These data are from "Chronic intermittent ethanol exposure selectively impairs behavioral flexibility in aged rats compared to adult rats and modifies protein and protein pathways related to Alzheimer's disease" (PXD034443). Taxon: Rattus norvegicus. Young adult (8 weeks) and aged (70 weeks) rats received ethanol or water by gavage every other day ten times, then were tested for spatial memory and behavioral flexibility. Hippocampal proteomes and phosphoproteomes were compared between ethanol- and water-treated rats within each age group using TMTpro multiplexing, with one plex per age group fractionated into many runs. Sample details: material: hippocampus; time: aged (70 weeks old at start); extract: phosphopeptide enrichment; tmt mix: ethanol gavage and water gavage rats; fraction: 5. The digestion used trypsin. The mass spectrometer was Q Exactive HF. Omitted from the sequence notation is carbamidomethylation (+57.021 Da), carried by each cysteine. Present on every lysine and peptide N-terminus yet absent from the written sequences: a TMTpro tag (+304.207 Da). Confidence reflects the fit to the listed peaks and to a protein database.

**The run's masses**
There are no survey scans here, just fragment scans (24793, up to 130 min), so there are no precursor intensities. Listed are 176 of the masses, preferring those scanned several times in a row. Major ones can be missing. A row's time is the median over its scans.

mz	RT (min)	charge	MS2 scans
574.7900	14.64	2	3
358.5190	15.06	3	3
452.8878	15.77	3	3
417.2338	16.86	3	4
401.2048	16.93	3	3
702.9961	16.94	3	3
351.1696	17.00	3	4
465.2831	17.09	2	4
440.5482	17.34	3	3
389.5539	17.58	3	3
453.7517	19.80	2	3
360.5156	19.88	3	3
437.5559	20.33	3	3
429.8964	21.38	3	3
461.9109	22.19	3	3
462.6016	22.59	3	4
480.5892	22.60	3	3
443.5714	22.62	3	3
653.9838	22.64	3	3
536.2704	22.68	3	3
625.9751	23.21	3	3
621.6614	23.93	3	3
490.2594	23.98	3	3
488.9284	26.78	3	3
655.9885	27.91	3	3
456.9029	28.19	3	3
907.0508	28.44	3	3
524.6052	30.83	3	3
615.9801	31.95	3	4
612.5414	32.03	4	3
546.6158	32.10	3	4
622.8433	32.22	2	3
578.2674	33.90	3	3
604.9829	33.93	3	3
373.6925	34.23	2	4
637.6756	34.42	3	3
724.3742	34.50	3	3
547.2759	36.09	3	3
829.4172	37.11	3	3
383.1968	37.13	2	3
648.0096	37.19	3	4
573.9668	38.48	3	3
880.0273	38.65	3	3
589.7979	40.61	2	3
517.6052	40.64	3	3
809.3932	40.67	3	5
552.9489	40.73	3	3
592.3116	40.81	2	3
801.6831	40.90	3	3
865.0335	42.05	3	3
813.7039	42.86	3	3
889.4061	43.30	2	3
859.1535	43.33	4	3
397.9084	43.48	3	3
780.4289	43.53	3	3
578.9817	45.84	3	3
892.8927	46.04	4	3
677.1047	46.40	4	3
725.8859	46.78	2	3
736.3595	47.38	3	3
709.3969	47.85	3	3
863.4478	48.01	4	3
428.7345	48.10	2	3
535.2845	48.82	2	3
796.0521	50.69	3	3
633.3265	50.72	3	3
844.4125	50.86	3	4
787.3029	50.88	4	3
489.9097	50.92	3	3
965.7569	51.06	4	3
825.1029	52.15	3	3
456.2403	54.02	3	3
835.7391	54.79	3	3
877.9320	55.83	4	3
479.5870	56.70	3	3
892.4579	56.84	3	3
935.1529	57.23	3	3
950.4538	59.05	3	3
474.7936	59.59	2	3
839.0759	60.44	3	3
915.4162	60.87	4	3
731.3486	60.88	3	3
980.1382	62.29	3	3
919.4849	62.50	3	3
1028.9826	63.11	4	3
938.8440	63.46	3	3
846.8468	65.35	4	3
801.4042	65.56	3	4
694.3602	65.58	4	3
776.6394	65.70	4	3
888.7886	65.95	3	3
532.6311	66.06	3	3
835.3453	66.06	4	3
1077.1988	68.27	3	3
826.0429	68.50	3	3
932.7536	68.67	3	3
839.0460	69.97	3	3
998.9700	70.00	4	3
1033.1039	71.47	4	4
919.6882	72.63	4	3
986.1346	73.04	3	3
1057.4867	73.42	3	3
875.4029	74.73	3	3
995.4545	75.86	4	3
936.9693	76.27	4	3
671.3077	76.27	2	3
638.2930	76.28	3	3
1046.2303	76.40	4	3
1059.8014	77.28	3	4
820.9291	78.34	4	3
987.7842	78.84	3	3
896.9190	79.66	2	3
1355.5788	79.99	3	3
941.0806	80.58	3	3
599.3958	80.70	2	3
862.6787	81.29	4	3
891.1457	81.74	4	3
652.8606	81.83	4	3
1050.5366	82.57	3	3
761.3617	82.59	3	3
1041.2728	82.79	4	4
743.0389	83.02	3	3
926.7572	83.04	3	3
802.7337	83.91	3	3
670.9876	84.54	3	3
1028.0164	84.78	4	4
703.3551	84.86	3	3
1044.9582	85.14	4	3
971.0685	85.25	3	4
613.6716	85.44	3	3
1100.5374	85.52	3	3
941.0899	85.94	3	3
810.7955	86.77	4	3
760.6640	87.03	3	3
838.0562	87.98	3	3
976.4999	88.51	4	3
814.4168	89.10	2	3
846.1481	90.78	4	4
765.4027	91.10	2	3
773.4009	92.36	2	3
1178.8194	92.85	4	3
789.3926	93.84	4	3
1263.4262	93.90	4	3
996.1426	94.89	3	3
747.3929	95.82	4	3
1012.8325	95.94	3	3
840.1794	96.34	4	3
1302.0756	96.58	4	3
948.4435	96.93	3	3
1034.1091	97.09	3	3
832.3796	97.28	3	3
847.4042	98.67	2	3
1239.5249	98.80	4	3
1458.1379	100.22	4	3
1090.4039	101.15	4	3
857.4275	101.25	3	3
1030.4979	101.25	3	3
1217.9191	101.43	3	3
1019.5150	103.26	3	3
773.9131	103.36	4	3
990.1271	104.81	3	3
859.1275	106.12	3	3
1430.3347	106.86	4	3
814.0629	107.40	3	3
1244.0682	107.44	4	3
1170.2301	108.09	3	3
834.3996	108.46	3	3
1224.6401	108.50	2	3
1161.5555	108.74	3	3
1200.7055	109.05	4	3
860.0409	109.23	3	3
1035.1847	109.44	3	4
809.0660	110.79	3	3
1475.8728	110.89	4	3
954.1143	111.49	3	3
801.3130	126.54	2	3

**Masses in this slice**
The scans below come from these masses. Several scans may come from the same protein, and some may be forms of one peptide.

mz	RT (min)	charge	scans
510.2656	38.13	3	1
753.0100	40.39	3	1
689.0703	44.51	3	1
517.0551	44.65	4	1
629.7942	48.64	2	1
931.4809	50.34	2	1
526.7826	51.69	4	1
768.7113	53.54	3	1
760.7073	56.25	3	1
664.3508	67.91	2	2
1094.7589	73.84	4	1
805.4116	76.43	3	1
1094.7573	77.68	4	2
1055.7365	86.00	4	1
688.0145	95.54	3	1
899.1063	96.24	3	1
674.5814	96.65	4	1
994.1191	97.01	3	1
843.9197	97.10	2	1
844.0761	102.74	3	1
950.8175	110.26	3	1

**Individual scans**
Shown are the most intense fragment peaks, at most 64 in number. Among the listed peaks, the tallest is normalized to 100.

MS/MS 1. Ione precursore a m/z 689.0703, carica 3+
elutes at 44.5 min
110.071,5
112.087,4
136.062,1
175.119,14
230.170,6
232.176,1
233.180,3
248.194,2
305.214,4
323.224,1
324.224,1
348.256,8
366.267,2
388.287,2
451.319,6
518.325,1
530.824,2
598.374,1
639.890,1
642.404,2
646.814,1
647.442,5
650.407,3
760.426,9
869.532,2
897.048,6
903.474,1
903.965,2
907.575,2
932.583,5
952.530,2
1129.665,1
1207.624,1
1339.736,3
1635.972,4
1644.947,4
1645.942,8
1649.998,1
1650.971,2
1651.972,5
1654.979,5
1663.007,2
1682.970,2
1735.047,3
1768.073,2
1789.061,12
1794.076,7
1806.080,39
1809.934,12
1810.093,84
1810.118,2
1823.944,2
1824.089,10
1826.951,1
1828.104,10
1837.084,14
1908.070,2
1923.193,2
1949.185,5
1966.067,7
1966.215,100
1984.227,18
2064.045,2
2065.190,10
Fragment annotation: {"immonium R-NH3": 112.087, "y1": 175.119, "cleaved tag": 305.214, "b4-H3PO4 2+": 518.325, "y6 2+": 530.824, "b8-H3PO4 2+": 897.048, "b3-H3PO4": 907.575, "y5": 932.583, "y7-H3PO4": 1129.665, "b6-H2O": 1644.947, "b6-NH3": 1645.942, "b6": 1663.007, "precursor": 2065.190}
Interpretation: TKS[Phospho]QPKLDR
Certainty: likely
Other candidates: T[Phospho]KSQPKLDR [unlikely]
Source protein: Ras/Rap GTPase-activating protein SynGAP (Syngap1, Q9QUH6)

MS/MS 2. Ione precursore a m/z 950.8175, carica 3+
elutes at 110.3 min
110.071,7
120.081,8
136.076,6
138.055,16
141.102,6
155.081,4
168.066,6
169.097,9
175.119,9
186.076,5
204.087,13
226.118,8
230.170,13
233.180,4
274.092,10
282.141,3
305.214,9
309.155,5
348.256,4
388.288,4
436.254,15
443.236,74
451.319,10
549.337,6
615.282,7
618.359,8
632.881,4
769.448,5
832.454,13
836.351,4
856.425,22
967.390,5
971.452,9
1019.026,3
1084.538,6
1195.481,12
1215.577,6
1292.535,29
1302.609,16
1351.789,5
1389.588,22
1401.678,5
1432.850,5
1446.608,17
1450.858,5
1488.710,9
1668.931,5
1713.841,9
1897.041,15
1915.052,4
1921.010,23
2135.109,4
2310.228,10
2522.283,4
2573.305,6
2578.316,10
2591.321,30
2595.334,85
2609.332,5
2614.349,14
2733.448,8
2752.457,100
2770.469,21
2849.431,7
Fragment annotation: {"y1": 175.119, "cleaved tag": 305.214, "b1": 436.254, "y5": 443.236, "b2": 549.337, "y7": 615.282, "b3-H3PO4": 618.359, "b6-H3PO4 2+": 632.881, "b9-H3PO4 2+": 769.448, "b5-H3PO4": 832.454, "y9": 856.425, "y10": 971.452, "y11": 1084.538, "y12": 1215.577, "y13": 1302.609, "b7-H3PO4": 1351.789, "y14": 1401.678, "b8-H3PO4": 1450.858, "y15": 1488.710, "b10-H3PO4": 1668.931, "b12-H3PO4": 1897.041, "y16": 1921.010, "y18": 2135.109, "b16-H3PO4": 2310.228}
Interpretation: MLS[Phospho]VN[Deamidated]KSVSMLDLQGDGPGGR
Certainty: probable
Other candidates: nothing close
Source protein: Ras/Rap GTPase-activating protein SynGAP (Syngap1, Q9QUH6)

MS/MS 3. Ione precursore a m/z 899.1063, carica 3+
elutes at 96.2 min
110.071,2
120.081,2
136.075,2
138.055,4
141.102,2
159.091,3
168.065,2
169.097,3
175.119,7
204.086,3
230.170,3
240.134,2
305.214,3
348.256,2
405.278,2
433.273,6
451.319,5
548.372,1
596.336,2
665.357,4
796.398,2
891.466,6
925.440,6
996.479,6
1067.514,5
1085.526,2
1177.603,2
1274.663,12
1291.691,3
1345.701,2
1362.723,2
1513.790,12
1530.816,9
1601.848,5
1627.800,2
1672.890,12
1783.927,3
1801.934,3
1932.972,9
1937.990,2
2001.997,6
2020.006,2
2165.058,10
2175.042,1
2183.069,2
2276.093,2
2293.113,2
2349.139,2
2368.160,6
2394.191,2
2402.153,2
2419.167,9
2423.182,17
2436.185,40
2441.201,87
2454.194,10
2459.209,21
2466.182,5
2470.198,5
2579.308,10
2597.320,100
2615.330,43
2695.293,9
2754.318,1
Fragment annotation: {"immonium F": 120.081, "immonium Y": 136.075, "y1": 175.119, "AAP internal": 240.134, "cleaved tag": 305.214, "a1": 405.278, "b1": 433.273, "b2": 596.336, "b3-H3PO4": 665.357, "b4-H3PO4": 796.398, "y8": 891.466, "b5-H3PO4": 925.440, "b6-H3PO4": 996.479, "b7-H3PO4": 1067.514, "y10-NH3": 1177.603, "y11-NH3": 1274.663, "y11": 1291.691, "y12-NH3": 1345.701, "y12": 1362.723, "y14-NH3": 1513.790, "y14": 1530.816, "y15": 1601.848, "y16": 1672.890, "y17-H2O": 1783.927, "y17": 1801.934, "y18": 1932.972, "y19-H3PO4": 2001.997, "y20-H3PO4": 2165.058, "precursor": 2695.293}
Interpretation: QYS[Phospho]MEAAPAAPFRPSQGFLSR
Certainty: confident
Other candidates: nothing close
Source protein: Ras/Rap GTPase-activating protein SynGAP (Syngap1, Q9QUH6)

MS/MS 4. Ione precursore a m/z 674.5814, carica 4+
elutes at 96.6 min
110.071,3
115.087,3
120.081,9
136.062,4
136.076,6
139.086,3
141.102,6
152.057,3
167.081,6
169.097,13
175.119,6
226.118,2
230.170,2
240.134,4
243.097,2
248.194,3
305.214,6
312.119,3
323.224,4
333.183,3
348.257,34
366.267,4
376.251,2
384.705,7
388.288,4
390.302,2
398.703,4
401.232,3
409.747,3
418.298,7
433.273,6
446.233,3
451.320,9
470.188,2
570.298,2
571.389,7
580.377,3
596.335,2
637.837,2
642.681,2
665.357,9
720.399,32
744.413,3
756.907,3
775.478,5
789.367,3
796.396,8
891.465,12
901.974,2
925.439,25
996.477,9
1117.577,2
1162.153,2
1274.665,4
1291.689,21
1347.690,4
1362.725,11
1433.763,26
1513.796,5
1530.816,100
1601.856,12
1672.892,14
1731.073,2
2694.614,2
Same neutral mass as scan 3, in a different charge state and at about the same time. The peaks in common include that scan's b2, y1, y8, y11, y12, y14, y15 and y16.
Fragment annotation: {"immonium F": 120.081, "immonium Y": 136.076, "AP-CO internal": 141.102, "AP internal": 169.097, "y1": 175.119, "AAP internal": 240.134, "cleaved tag": 305.214, "PFR internal": 401.232, "b1": 433.273, "y8 2+": 446.233, "b2": 596.335, "y11-NH3 2+": 637.837, "b3-H3PO4": 665.357, "y14-H2O 2+": 756.907, "b4-H3PO4": 796.396, "y8": 891.465, "b5-H3PO4": 925.439, "b6-H3PO4": 996.477, "y11-NH3": 1274.665, "y11": 1291.689, "y12": 1362.725, "y13": 1433.763, "y14-NH3": 1513.796, "y14": 1530.816, "y15": 1601.856, "y16": 1672.892}
Interpretation: QYS[Phospho]MEAAPAAPFRPSQGFLSR
Certainty: confident
Other candidates: nothing close
Source protein: Ras/Rap GTPase-activating protein SynGAP (Syngap1, Q9QUH6)

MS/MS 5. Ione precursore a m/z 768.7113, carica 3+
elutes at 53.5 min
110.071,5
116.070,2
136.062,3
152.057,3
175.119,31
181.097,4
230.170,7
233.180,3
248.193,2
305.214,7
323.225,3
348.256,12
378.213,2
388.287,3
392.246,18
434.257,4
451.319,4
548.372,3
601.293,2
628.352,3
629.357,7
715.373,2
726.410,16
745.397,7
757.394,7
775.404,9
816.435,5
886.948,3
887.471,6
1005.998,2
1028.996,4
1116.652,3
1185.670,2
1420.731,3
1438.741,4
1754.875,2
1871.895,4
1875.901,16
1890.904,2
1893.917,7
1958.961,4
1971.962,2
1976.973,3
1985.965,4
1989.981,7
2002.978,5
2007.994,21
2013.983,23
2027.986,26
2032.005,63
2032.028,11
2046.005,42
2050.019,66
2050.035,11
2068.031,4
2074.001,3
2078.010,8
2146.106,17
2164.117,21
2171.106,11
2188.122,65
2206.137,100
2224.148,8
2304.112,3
Fragment annotation: {"y1": 175.119, "cleaved tag": 305.214, "b1": 434.257, "y5-H2O": 628.352, "y6-H2O": 757.394, "y6": 775.404, "y12-H3PO4 2+": 886.948, "b4": 1116.652, "b5-H3PO4": 1185.670, "b12-H3PO4": 2032.028, "precursor": 2304.112}
Interpretation: EYSKS[Phospho]MDESRLDR
Certainty: likely
Other candidates: EYSKSMDES[Phospho]RLDR [unlikely]; EYS[Phospho]KSMDESRLDR [unlikely]
Source protein: Ras/Rap GTPase-activating protein SynGAP (Syngap1, Q9QUH6)

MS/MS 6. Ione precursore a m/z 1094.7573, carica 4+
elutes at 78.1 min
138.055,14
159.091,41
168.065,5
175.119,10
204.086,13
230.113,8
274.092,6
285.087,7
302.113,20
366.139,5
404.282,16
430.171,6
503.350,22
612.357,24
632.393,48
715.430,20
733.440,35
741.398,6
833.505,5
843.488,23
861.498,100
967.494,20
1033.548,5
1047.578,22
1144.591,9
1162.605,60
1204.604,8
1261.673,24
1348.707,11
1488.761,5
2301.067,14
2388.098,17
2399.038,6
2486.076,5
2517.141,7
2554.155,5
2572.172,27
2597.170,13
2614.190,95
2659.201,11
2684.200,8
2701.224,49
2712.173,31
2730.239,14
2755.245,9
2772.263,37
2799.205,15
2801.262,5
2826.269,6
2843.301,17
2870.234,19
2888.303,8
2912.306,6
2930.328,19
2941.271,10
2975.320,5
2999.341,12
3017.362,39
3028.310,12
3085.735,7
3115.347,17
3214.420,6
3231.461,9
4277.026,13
Fragment annotation: {"immonium W": 159.091, "y1": 175.119, "TQ internal": 230.113, "WD internal": 302.113, "b1": 404.282, "QWD internal": 430.171, "b2": 503.350, "y5": 612.357, "b3": 632.393, "b4-H2O": 715.430, "b4": 733.440, "y6": 741.398, "a5": 833.505, "b5-H2O": 843.488, "b5": 861.498, "y8": 967.494, "b6": 1047.578, "b7-H2O": 1144.591, "b7": 1162.605, "y11-H3PO4": 1204.604, "b8": 1261.673, "b9": 1348.707, "b11-H2O": 1488.761, "y20-H3PO4": 2301.067, "y21-H3PO4": 2388.098, "y20": 2399.038, "y21": 2486.076, "y22-H3PO4": 2517.141, "y23-H3PO4": 2614.190, "y24-H3PO4": 2701.224, "y23": 2712.173, "y25-H3PO4": 2772.263, "y24": 2799.205, "y26-H3PO4": 2843.301, "y25": 2870.234, "y27-H3PO4": 2930.328, "y26": 2941.271, "y28-H3PO4": 3017.362, "y27": 3028.310, "y28": 3115.347, "y29": 3214.420, "y30-H3PO4": 3231.461}
Interpretation: VVETQWDVSSAASPESPQECARPEEPAS[Phospho]PEEPPSRR
Certainty: probable
Other candidates: nothing close
Source protein: Kelch repeat and BTB domain containing 11 (Kbtbd11, D4A5J1)

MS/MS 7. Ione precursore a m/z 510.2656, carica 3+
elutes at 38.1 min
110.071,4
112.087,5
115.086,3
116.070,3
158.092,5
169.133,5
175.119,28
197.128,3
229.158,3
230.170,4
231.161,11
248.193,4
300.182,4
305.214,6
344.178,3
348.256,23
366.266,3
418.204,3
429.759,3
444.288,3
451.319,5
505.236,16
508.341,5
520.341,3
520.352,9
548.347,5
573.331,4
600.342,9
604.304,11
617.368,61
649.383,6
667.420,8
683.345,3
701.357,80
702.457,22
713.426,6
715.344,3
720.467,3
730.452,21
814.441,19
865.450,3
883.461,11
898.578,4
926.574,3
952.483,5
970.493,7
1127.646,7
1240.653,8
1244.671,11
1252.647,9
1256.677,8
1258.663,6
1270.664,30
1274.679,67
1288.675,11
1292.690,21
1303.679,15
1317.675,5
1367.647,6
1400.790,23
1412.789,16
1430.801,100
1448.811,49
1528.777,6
Fragment annotation: {"immonium R-NH3": 112.087, "y1-NH3": 158.092, "y1": 175.119, "b1 2+": 231.161, "cleaved tag": 305.214, "y3": 418.204, "y4": 505.236, "a2": 520.352, "b2": 548.347, "y5": 604.304, "b3-H3PO4": 617.368, "y6-H2O": 683.345, "y6": 701.357, "b3": 715.344, "b4-H3PO4": 730.452, "y7": 814.441, "y8-H3PO4": 883.461, "b6-H3PO4": 926.574, "y9-H3PO4": 970.493, "b8-H3PO4": 1127.646, "precursor": 1528.777}
Interpretation: RSS[Phospho]LPVSNER
Certainty: confident
Other candidates: nothing close
Source protein: Vacuolar protein sorting 13 homolog D (Vps13d, A0A8I6GHP9)

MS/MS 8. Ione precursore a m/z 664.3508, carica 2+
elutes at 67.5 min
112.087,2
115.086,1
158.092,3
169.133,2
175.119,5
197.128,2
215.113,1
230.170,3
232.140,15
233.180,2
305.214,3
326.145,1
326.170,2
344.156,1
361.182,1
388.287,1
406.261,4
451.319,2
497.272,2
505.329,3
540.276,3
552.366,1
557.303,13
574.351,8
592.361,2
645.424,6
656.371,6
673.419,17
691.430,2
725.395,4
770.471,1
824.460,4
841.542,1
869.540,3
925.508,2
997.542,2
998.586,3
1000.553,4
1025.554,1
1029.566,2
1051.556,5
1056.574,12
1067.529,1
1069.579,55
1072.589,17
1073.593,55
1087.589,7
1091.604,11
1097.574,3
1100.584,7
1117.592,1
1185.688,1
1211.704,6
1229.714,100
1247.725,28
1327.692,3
Fragment annotation: {"immonium R-NH3": 112.087, "y1-NH3": 158.092, "y1": 175.119, "y2-NH3": 215.113, "y2": 232.140, "cleaved tag": 305.214, "PVE internal": 326.170, "y3-NH3": 344.156, "y3": 361.182, "b1": 406.261, "b2": 505.329, "y5-NH3": 540.276, "y5": 557.303, "b3-H3PO4": 574.351, "y6": 656.371, "b4-H3PO4": 673.419, "y7-H3PO4": 725.395, "b5-H3PO4": 770.471, "y8-H3PO4": 824.460, "b6-H3PO4": 869.540, "b7-H3PO4": 998.586, "precursor": 1327.692}
Interpretation: TVS[Phospho]VPVEGR
Certainty: confident
Other candidates: nothing close
Source protein: Ras/Rap GTPase-activating protein SynGAP (Syngap1, Q9QUH6)

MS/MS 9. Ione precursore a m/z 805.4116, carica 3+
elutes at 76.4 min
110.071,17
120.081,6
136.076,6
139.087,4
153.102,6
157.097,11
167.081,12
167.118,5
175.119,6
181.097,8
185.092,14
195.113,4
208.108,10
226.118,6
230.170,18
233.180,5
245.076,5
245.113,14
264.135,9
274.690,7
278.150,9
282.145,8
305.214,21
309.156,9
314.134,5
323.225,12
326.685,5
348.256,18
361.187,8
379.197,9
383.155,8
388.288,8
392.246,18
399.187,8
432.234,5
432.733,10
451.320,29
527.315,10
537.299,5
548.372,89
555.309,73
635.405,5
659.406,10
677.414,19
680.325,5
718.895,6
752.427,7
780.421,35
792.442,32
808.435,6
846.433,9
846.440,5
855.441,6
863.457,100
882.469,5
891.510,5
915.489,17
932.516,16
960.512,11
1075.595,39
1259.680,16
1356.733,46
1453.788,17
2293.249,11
Fragment annotation: {"immonium Y": 136.076, "PS-CO internal": 157.097, "PS-H2O internal": 167.081, "PP-CO internal": 167.118, "PS internal": 185.092, "PP internal": 195.113, "PQ internal": 226.118, "DE internal": 245.076, "PPS-H2O internal": 264.135, "y2 2+": 274.690, "PPS internal": 282.145, "cleaved tag": 305.214, "PPPS internal": 379.197, "b1": 392.246, "PSVD internal": 399.187, "y1": 451.320, "a2": 527.315, "b2-H2O": 537.299, "y2": 548.372, "b2": 555.309, "y3-H2O": 659.406, "y3": 677.414, "a4": 752.427, "b4": 780.421, "y4": 792.442, "b5-H3PO4": 863.457, "y5": 891.510, "b6-H3PO4": 960.512, "y7": 1075.595, "y9": 1259.680, "y10": 1356.733, "y11": 1453.788}
Interpretation: SYPQT[Phospho]PPPSPSVDEPK
Certainty: confident
Other candidates: nothing close
Source protein: Vacuolar protein sorting 13 homolog D (Vps13d, A0A8I6GHP9)

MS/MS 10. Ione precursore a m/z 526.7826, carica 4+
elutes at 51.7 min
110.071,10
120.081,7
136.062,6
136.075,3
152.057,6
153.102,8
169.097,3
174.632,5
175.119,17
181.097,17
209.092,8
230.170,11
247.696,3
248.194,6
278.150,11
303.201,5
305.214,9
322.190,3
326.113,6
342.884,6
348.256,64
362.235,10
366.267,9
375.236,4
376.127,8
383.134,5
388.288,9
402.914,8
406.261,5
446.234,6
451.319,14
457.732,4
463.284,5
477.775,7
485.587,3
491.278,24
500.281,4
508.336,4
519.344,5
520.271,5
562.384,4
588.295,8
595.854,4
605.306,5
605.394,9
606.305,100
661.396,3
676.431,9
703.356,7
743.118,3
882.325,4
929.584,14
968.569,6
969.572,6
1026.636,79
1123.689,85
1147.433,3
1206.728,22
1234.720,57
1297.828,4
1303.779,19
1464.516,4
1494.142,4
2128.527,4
Fragment annotation: {"cleaved tag": 305.214, "y6 3+": 342.884, "b1": 362.235, "y7 3+": 375.236, "PPT[Phospho] internal": 376.127, "y1": 451.319, "a2": 463.284, "b2": 491.278, "b3-H2O": 588.295, "b3": 606.305, "y3": 676.431, "b4": 703.356, "y5": 929.584, "y6": 1026.636, "y7": 1123.689, "y8-H3PO4": 1206.728, "y9-H3PO4": 1303.779}
Interpretation: GEDPPT[Phospho]PPPRPQK
Certainty: confident
Other candidates: nothing close
Source protein: Similar to RalBP1 associated Eps domain containing protein 2 (RalBP1-interacting protein 2) (Predicted) (Reps2, A6K2P2)

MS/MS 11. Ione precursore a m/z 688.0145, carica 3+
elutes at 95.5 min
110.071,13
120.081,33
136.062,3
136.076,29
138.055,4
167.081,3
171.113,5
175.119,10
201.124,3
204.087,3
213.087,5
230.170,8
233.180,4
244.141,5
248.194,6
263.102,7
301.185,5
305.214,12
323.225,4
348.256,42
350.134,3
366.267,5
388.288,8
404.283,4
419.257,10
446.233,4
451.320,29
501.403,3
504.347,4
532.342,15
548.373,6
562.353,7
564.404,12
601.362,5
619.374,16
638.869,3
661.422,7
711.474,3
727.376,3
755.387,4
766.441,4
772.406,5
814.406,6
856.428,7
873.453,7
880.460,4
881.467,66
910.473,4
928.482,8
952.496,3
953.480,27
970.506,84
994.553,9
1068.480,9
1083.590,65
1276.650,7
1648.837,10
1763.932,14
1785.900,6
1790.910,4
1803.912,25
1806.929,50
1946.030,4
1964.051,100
Fragment annotation: {"immonium F": 120.081, "y1": 175.119, "y2-H3PO4": 244.141, "cleaved tag": 305.214, "SFD internal": 350.134, "b1": 419.257, "a2": 504.347, "b2": 532.342, "b3-H2O": 601.362, "b3": 619.374, "b4": 766.441, "y7-H3PO4": 772.406, "y8-H3PO4": 873.453, "b5": 881.467, "y9-H3PO4": 970.506, "b6": 994.553, "y9": 1068.480, "y10-H3PO4": 1083.590}
Interpretation: NLSFDIPTGSLRDS[Phospho]R
Certainty: probable
Other candidates: NLSFDIPTGS[Phospho]LRDSR [unlikely]
Source protein: Vacuolar protein sorting 13 homolog D (Vps13d, A0A8I6GHP9)

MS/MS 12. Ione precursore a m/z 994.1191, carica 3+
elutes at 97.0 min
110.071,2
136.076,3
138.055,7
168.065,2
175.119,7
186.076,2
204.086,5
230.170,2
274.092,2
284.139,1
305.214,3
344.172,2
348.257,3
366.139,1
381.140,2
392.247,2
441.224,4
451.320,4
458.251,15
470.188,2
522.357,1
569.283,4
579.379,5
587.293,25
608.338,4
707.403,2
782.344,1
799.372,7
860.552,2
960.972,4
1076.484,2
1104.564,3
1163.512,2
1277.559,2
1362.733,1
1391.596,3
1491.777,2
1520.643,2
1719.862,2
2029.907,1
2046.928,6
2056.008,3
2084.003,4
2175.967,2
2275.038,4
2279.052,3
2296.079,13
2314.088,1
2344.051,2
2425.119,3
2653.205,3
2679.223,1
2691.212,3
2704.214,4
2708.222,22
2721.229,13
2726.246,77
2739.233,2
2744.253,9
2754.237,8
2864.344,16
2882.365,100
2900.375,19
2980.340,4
Fragment annotation: {"immonium Y": 136.076, "y1": 175.119, "cleaved tag": 305.214, "y2-NH3": 344.172, "b1": 392.247, "y3-NH3": 441.224, "y3": 458.251, "y4-H2O": 569.283, "y4": 587.293, "b3-H3PO4": 608.338, "b4-H3PO4": 707.403, "y6-NH3": 782.344, "y6": 799.372, "b14-H3PO4 2+": 960.972, "y8": 1076.484, "y9": 1163.512, "y10": 1277.559, "b9-H3PO4": 1362.733, "y11": 1391.596, "b10-H3PO4": 1491.777, "y12": 1520.643, "b12-H3PO4": 1719.862, "y16-NH3": 2029.907, "y16": 2046.928, "b15-H3PO4": 2084.003, "y17": 2175.967, "y18": 2275.038, "b17-H3PO4": 2296.079, "y19-H3PO4": 2344.051, "b18-H3PO4": 2425.119, "precursor": 2980.340}
Interpretation: SFS[Phospho]VERELQENNSNYPDEPWR
Certainty: probable
Other candidates: S[Phospho]FSVERELQENNSNYPDEPWR [unlikely]
Source protein: Similar to RalBP1 associated Eps domain containing protein 2 (RalBP1-interacting protein 2) (Predicted) (Reps2, A6K2P2)

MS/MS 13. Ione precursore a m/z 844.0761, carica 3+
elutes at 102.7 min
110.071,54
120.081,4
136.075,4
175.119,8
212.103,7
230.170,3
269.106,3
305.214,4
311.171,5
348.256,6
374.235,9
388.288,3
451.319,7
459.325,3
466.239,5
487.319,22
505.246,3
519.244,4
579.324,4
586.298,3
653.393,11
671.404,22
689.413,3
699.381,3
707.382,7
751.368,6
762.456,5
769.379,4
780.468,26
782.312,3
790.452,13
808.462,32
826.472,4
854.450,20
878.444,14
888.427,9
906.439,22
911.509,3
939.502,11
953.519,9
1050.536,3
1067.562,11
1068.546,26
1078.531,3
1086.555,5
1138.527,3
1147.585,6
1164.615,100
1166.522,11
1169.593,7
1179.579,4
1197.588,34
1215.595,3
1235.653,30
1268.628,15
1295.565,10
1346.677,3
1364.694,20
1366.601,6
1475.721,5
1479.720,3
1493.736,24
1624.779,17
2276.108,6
Fragment annotation: {"immonium H": 110.071, "immonium F": 120.081, "immonium Y": 136.075, "y1": 175.119, "PN internal": 212.103, "HM internal": 269.106, "cleaved tag": 305.214, "PNV internal": 311.171, "y3": 466.239, "b2-H3PO4": 487.319, "b6 2+": 519.244, "y4": 579.324, "PNVFQ internal": 586.298, "b4-H3PO4": 671.404, "PNVFQL internal": 699.381, "y5": 707.382, "b4-H2O": 751.368, "b4": 769.379, "b5-H3PO4": 808.462, "y6": 854.450, "a5": 878.444, "b5-H2O": 888.427, "b5": 906.439, "b6-H3PO4": 939.502, "y7": 953.519, "y8-NH3": 1050.536, "y8": 1067.562, "b7-H3PO4": 1068.546, "a7": 1138.527, "y9-NH3": 1147.585, "y9": 1164.615, "b7": 1166.522, "b8-H3PO4": 1197.588, "y10": 1235.653, "b9-H3PO4": 1268.628, "b8": 1295.565, "y11-H2O": 1346.677, "y11": 1364.694, "b9": 1366.601, "y12-H2O": 1475.721, "b11-H3PO4": 1479.720, "y12": 1493.736, "y13": 1624.779}
Interpretation: S[Phospho]LPSHMEEAPNVFQLYQR
Certainty: confident
Other candidates: nothing close
Source protein: Vacuolar protein sorting 13 homolog D (Vps13d, A0A8I6GHP9)

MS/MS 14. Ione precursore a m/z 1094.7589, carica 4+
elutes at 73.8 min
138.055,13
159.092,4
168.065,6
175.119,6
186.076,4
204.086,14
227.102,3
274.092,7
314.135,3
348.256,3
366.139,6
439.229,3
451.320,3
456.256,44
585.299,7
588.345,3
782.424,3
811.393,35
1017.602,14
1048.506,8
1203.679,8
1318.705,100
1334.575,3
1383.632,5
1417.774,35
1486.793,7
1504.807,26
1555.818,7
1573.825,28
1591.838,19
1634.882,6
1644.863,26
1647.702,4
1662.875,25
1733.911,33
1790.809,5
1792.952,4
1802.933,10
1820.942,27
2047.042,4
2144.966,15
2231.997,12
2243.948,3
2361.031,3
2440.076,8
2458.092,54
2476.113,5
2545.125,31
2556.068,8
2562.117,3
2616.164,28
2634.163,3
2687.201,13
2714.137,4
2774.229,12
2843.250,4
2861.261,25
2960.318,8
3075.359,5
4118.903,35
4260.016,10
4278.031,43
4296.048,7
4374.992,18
Fragment annotation: {"immonium W": 159.092, "y1": 175.119, "PE internal": 227.102, "SPE internal": 314.135, "y4-NH3": 439.229, "y4": 456.256, "y5": 585.299, "y7": 811.393, "b6": 1017.602, "y10-H3PO4": 1048.506, "b7": 1203.679, "b8": 1318.705, "b9": 1417.774, "b10-H2O": 1486.793, "b10": 1504.807, "b11-H2O": 1573.825, "b11": 1591.838, "a12": 1634.882, "b12-H2O": 1644.863, "b12": 1662.875, "b13": 1733.911, "y16-H3PO4": 1790.809, "a14": 1792.952, "b14-H2O": 1802.933, "b14": 1820.942, "b16": 2047.042, "y19-H3PO4": 2144.966, "y20-H3PO4": 2231.997, "y21-H3PO4": 2361.031, "y22-H3PO4": 2458.092, "y23-H3PO4": 2545.125, "y22": 2556.068, "y24-H3PO4": 2616.164, "y25-H3PO4": 2687.201, "y24": 2714.137, "y26-H3PO4": 2774.229, "y27-H3PO4": 2861.261, "y28-H3PO4": 2960.318, "y29-H3PO4": 3075.359}
Interpretation: RVVETQWDVSSAASPESPQECARPEEPAS[Phospho]PEEPPSR
Certainty: confident
Other candidates: nothing close
Source protein: Kelch repeat and BTB domain containing 11 (Kbtbd11, D4A5J1)

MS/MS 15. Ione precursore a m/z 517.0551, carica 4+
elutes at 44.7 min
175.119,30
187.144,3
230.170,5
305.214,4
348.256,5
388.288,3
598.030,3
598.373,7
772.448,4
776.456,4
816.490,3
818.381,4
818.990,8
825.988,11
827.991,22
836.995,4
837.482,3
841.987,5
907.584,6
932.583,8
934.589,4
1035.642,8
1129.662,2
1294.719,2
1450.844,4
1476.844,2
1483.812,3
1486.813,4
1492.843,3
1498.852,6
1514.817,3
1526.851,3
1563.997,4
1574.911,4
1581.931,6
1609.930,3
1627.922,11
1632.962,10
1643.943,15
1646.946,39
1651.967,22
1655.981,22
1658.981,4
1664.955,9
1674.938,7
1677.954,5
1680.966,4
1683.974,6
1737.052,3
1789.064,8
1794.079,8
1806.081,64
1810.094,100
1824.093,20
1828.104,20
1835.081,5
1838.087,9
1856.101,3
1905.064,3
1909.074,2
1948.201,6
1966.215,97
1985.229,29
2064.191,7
Fragment annotation: {"y1": 175.119, "cleaved tag": 305.214, "b3-H3PO4": 907.584, "y5": 932.583, "b4-H3PO4": 1035.642, "y7-H3PO4": 1129.662}
Interpretation: TKS[Phospho]QPKLDR
Certainty: likely
Other candidates: T[Phospho]KSQPKLDR [unlikely]
Source protein: Ras/Rap GTPase-activating protein SynGAP (Syngap1, Q9QUH6)

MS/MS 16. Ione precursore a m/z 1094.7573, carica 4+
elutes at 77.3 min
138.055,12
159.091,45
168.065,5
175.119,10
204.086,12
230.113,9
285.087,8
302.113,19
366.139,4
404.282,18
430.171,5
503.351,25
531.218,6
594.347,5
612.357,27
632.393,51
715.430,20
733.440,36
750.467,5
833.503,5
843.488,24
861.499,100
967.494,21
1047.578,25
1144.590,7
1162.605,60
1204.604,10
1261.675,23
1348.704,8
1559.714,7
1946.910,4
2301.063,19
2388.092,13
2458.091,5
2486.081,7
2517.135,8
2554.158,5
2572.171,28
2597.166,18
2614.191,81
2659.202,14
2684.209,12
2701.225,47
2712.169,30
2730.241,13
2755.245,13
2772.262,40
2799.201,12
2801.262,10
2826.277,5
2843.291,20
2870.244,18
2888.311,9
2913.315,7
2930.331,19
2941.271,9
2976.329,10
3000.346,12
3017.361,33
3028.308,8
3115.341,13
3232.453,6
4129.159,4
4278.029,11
Same precursor as scan 6. Recurring here: that scan's y8, y21, y23, y24, y25, y26, y27 and y28.
Fragment annotation: {"immonium W": 159.091, "y1": 175.119, "TQ internal": 230.113, "WD internal": 302.113, "b1": 404.282, "QWD internal": 430.171, "b2": 503.351, "TQWD internal": 531.218, "y5-H2O": 594.347, "y5": 612.357, "b3": 632.393, "b4-H2O": 715.430, "b4": 733.440, "a5": 833.503, "b5-H2O": 843.488, "b5": 861.499, "y8": 967.494, "b6": 1047.578, "b7-H2O": 1144.590, "b7": 1162.605, "y11-H3PO4": 1204.604, "b8": 1261.675, "b9": 1348.704, "y17-H3PO4": 1946.910, "y20-H3PO4": 2301.063, "y21-H3PO4": 2388.092, "y21": 2486.081, "y22-H3PO4": 2517.135, "y23-H3PO4": 2614.191, "y24-H3PO4": 2701.225, "y23": 2712.169, "y25-H3PO4": 2772.262, "y24": 2799.201, "y26-H3PO4": 2843.291, "y25": 2870.244, "y27-H3PO4": 2930.331, "y26": 2941.271, "y28-H3PO4": 3017.361, "y27": 3028.308, "y28": 3115.341}
Interpretation: VVETQWDVSSAASPESPQECARPEEPAS[Phospho]PEEPPSRR
Certainty: probable
Other candidates: nothing close
Source protein: Kelch repeat and BTB domain containing 11 (Kbtbd11, D4A5J1)

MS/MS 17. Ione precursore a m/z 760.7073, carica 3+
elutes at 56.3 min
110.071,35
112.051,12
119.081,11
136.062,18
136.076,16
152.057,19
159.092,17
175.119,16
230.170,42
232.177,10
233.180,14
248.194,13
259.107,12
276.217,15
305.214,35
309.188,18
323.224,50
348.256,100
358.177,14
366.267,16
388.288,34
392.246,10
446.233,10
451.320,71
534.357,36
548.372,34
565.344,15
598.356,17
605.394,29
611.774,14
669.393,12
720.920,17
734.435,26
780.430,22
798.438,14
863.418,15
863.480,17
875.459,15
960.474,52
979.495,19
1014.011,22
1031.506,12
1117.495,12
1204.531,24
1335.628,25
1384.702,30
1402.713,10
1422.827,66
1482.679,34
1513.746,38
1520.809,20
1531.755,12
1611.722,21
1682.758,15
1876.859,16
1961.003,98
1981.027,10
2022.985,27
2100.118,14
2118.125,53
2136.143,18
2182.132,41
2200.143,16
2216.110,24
Fragment annotation: {"immonium Y": 136.076, "cleaved tag": 305.214, "b3-H3PO4 2+": 309.188, "b3 2+": 358.177, "b1": 392.246, "y1": 451.320, "y2-CH4SO": 534.357, "y2": 598.356, "y3-CH4SO": 605.394, "b8-H2O 2+": 611.774, "y3": 669.393, "y4-CH4SO": 734.435, "b4-H3PO4": 780.430, "y4": 798.438, "y5-CH4SO": 863.480, "b9-H2O": 1335.628, "b10-H3PO4": 1384.702, "y10": 1402.713, "b10": 1482.679, "b11-H3PO4": 1513.746, "b11": 1611.722, "b12": 1682.758}
Interpretation: SRS[Phospho]YSSTSIEEAM[Oxidation]K
Certainty: confident
Other candidates: nothing close
Source protein: Similar to RalBP1 associated Eps domain containing protein 2 (RalBP1-interacting protein 2) (Predicted) (Reps2, A6K2P2)

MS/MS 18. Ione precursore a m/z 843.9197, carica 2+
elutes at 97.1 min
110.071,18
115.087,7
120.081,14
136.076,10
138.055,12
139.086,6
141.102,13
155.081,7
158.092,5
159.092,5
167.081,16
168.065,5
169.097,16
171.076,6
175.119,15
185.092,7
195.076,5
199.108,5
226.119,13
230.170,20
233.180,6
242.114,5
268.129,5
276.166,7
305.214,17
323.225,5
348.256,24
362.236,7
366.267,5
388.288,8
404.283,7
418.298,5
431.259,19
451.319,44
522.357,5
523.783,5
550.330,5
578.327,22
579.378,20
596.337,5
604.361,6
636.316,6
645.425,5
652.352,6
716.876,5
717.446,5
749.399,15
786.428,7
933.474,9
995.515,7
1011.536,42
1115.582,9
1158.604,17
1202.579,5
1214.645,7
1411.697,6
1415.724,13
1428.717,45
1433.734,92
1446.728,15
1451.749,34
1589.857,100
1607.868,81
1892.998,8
Fragment annotation: {"immonium F": 120.081, "y1-NH3": 158.092, "immonium W": 159.092, "y1": 175.119, "y2": 276.166, "cleaved tag": 305.214, "b1": 362.236, "b2-H3PO4": 431.259, "b3-H3PO4": 578.327, "y8": 1011.536, "y9": 1158.604}
Interpretation: GS[Phospho]FPPWVQQTR
Certainty: confident
Other candidates: nothing close
Source protein: Ras/Rap GTPase-activating protein SynGAP (Syngap1, Q9QUH6)

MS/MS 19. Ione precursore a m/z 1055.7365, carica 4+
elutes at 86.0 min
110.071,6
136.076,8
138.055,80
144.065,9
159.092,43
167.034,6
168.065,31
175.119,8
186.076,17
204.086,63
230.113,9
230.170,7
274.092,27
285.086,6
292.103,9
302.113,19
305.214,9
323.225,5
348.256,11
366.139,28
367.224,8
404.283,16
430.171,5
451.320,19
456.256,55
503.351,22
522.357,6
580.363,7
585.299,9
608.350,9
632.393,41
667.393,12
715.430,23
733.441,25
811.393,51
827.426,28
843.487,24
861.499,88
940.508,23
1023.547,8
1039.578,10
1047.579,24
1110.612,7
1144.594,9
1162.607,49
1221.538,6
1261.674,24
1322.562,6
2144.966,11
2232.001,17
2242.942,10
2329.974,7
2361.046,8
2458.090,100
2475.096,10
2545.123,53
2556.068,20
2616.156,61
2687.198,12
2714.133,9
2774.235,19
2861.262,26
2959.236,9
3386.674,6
Against scan 6, the neutral mass is about 156.08 Da lighter. The peaks in common include that scan's b2, b3, b4, b5, b6, b7, b8 and y1. Shifted by that mass: scan 6's y8 to 811.393 (y7 here), y20 to 2242.942 (y19 here), y21 to 2329.974 (y20 here), y23 to 2556.068 (y22 here), y25 to 2714.133 (y24 here).
Fragment annotation: {"immonium W": 159.092, "y1": 175.119, "TQ internal": 230.113, "WD internal": 302.113, "cleaved tag": 305.214, "b1": 404.283, "QWD internal": 430.171, "y4": 456.256, "b2": 503.351, "y5": 585.299, "b3": 632.393, "b4-H2O": 715.430, "b4": 733.441, "y7": 811.393, "b5-H2O": 843.487, "b5": 861.499, "b6": 1047.579, "b7-H2O": 1144.594, "b7": 1162.607, "b8": 1261.674, "y19-H3PO4": 2144.966, "y20-H3PO4": 2232.001, "y19": 2242.942, "y20": 2329.974, "y21-H3PO4": 2361.046, "y22-H3PO4": 2458.090, "y23-H3PO4": 2545.123, "y22": 2556.068, "y24-H3PO4": 2616.156, "y25-H3PO4": 2687.198, "y24": 2714.133, "y26-H3PO4": 2774.235, "y27-H3PO4": 2861.262, "y27": 2959.236}
Interpretation: VVETQWDVSSAASPESPQECARPEEPAS[Phospho]PEEPPSR
Certainty: probable
Other candidates: VVETQWDVSSAASPES[Phospho]PQECARPEEPASPEEPPSR [unlikely]
Source protein: Kelch repeat and BTB domain containing 11 (Kbtbd11, D4A5J1)

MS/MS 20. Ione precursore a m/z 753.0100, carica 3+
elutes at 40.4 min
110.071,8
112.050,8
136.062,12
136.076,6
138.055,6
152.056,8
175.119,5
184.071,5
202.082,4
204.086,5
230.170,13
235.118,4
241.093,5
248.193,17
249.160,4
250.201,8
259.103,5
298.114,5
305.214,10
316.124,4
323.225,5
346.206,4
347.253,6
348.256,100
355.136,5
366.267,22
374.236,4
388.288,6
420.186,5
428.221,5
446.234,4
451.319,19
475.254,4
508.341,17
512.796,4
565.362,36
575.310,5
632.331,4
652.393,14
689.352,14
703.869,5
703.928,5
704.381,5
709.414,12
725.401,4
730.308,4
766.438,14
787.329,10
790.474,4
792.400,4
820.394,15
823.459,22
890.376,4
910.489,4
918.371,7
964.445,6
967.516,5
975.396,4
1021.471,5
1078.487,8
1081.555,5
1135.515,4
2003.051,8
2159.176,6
Fragment annotation: {"GSG-H2O internal": 184.071, "GSG internal": 202.082, "GSGG internal": 259.103, "cleaved tag": 305.214, "y5-H2O 2+": 346.206, "y1": 451.319, "y9-H2O 2+": 475.254, "y2": 508.341, "y3": 565.362, "b4-H3PO4": 575.310, "b5-H3PO4": 632.331, "y4": 652.393, "b6-H3PO4": 689.352, "y5": 709.414, "b5": 730.308, "y6": 766.438, "b6": 787.329, "b7-H3PO4": 820.394, "y7": 823.459, "a7": 890.376, "y8": 910.489, "b7": 918.371, "b9-H3PO4": 964.445, "y9": 967.516, "b8": 975.396, "b10-H3PO4": 1021.471, "b11-H3PO4": 1078.487, "y11": 1081.555, "b12-H3PO4": 1135.515}
Interpretation: SGGS[Phospho]GGMGSGGGGGSGGGSGGK
Certainty: likely
Other candidates: S[Phospho]GGSGGMGSGGGGGSGGGSGGK [unlikely]
Source protein: Ras/Rap GTPase-activating protein SynGAP (Syngap1, Q9QUH6)

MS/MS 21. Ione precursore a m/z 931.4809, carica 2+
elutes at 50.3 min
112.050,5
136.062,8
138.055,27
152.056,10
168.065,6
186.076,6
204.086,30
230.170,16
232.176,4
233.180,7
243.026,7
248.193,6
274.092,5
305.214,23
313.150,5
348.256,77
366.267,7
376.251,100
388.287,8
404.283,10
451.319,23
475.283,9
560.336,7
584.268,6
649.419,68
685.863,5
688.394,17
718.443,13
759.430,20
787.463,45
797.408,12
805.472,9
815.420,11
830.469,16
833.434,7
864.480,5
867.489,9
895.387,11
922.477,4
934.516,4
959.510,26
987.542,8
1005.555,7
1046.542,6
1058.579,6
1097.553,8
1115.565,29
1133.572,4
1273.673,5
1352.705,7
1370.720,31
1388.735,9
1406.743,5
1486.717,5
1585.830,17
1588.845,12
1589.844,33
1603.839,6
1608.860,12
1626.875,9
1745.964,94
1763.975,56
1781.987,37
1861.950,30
Fragment annotation: {"cleaved tag": 305.214, "PSQ internal": 313.150, "a1": 348.256, "b1": 376.251, "y1": 451.319, "b3": 560.336, "PSQAAE internal": 584.268, "y3": 649.419, "b4": 688.394, "y4-H3PO4": 718.443, "b5": 759.430, "y5-H3PO4": 805.472, "b6": 830.469, "precursor-H2O 2+": 922.477, "y6-H3PO4": 934.516, "b7": 959.510, "y7-H3PO4": 1005.555, "b8": 1046.542, "b9-H3PO4": 1115.565, "y11-H3PO4": 1388.735, "y11": 1486.717, "precursor": 1861.950}
Interpretation: APSQAAESS[Phospho]PTK
Certainty: confident
Other candidates: nothing close
Source protein: Similar to RalBP1 associated Eps domain containing protein 2 (RalBP1-interacting protein 2) (Predicted) (Reps2, A6K2P2)

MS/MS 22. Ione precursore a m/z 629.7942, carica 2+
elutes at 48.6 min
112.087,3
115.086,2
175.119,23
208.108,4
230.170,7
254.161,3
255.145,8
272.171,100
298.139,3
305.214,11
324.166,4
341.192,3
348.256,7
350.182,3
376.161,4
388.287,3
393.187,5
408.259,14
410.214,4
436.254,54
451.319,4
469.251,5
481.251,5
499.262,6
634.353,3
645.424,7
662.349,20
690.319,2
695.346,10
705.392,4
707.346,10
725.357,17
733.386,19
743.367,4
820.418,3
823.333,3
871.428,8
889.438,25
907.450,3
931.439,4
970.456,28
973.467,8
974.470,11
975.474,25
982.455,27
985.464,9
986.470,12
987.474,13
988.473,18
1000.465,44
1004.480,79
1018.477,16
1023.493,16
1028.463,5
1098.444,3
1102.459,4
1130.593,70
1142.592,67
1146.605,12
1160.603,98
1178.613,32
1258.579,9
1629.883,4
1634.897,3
Fragment annotation: {"immonium R-NH3": 112.087, "y1": 175.119, "y2-H2O": 254.161, "y2-NH3": 255.145, "y2": 272.171, "PEA internal": 298.139, "cleaved tag": 305.214, "y3-H3PO4": 341.192, "a1": 408.259, "b1": 436.254, "y5-H3PO4": 499.262, "a3": 634.353, "b3": 662.349, "a4": 705.392, "y7-H3PO4": 725.357, "b4": 733.386, "b5": 820.418, "y7": 823.333, "b6-H3PO4": 889.438, "precursor": 1258.579}
Interpretation: MPEASS[Phospho]PR
Certainty: confident
Other candidates: nothing close
Source protein: Monoglyceride lipase (Mgll, Q8R431)

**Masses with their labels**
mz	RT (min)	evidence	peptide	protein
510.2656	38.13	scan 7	RSS[Phospho]LPVSNER	Vps13d
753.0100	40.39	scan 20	SGGS[Phospho]GGMGSGGGGGSGGGSGGK (site uncertain)	Syngap1
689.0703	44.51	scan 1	TKS[Phospho]QPKLDR (site uncertain)	Syngap1
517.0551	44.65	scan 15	TKS[Phospho]QPKLDR (site uncertain)	Syngap1
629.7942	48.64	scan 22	MPEASS[Phospho]PR	Mgll
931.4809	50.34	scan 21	APSQAAESS[Phospho]PTK	Reps2
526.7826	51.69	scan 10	GEDPPT[Phospho]PPPRPQK	Reps2
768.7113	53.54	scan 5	EYSKS[Phospho]MDESRLDR (site uncertain)	Syngap1
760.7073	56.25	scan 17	SRS[Phospho]YSSTSIEEAM[Oxidation]K	Reps2
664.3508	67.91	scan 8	TVS[Phospho]VPVEGR	Syngap1
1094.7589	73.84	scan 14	RVVETQWDVSSAASPESPQECARPEEPAS[Phospho]PEEPPSR	Kbtbd11
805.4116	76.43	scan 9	SYPQT[Phospho]PPPSPSVDEPK	Vps13d
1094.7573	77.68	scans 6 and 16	VVETQWDVSSAASPESPQECARPEEPAS[Phospho]PEEPPSRR	Kbtbd11
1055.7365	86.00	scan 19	VVETQWDVSSAASPESPQECARPEEPAS[Phospho]PEEPPSR (site uncertain)	Kbtbd11
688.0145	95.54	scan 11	NLSFDIPTGSLRDS[Phospho]R (site uncertain)	Vps13d
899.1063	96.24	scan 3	QYS[Phospho]MEAAPAAPFRPSQGFLSR	Syngap1
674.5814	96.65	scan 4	QYS[Phospho]MEAAPAAPFRPSQGFLSR	Syngap1
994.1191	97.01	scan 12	SFS[Phospho]VERELQENNSNYPDEPWR (site uncertain)	Reps2
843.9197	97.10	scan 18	GS[Phospho]FPPWVQQTR	Syngap1
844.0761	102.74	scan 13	S[Phospho]LPSHMEEAPNVFQLYQR	Vps13d
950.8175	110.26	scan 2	MLS[Phospho]VN[Deamidated]KSVSMLDLQGDGPGGR	Syngap1

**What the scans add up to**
- Scans 1, 2, 3, 4, 5, 8, 15, 18 and 20: 7 peptides of Ras/Rap GTPase-activating protein SynGAP (Syngap1, Q9QUH6). These scans cover residues 85-93, 115-135, 144-152, 371-392, 834-854, 1182-1194 and 1297-1307 of its 1308 residues.
- Scans 6, 14, 16 and 19: 3 peptides of Kelch repeat and BTB domain containing 11 (Kbtbd11, D4A5J1). These scans cover residues 79-115 of its 633 residues.
- Scans 7, 9, 11 and 13: 4 peptides of Vacuolar protein sorting 13 homolog D (Vps13d, A0A8I6GHP9). These scans cover residues 1026-1040, 1726-1743, 1759-1774 and 2454-2463 of its 4390 residues.
- Scans 10, 12, 17 and 21: 4 peptides of Similar to RalBP1 associated Eps domain containing protein 2 (RalBP1-interacting protein 2) (Predicted) (Reps2, A6K2P2). These scans cover residues 245-265, 448-461, 463-475 and 531-542 of its 649 residues.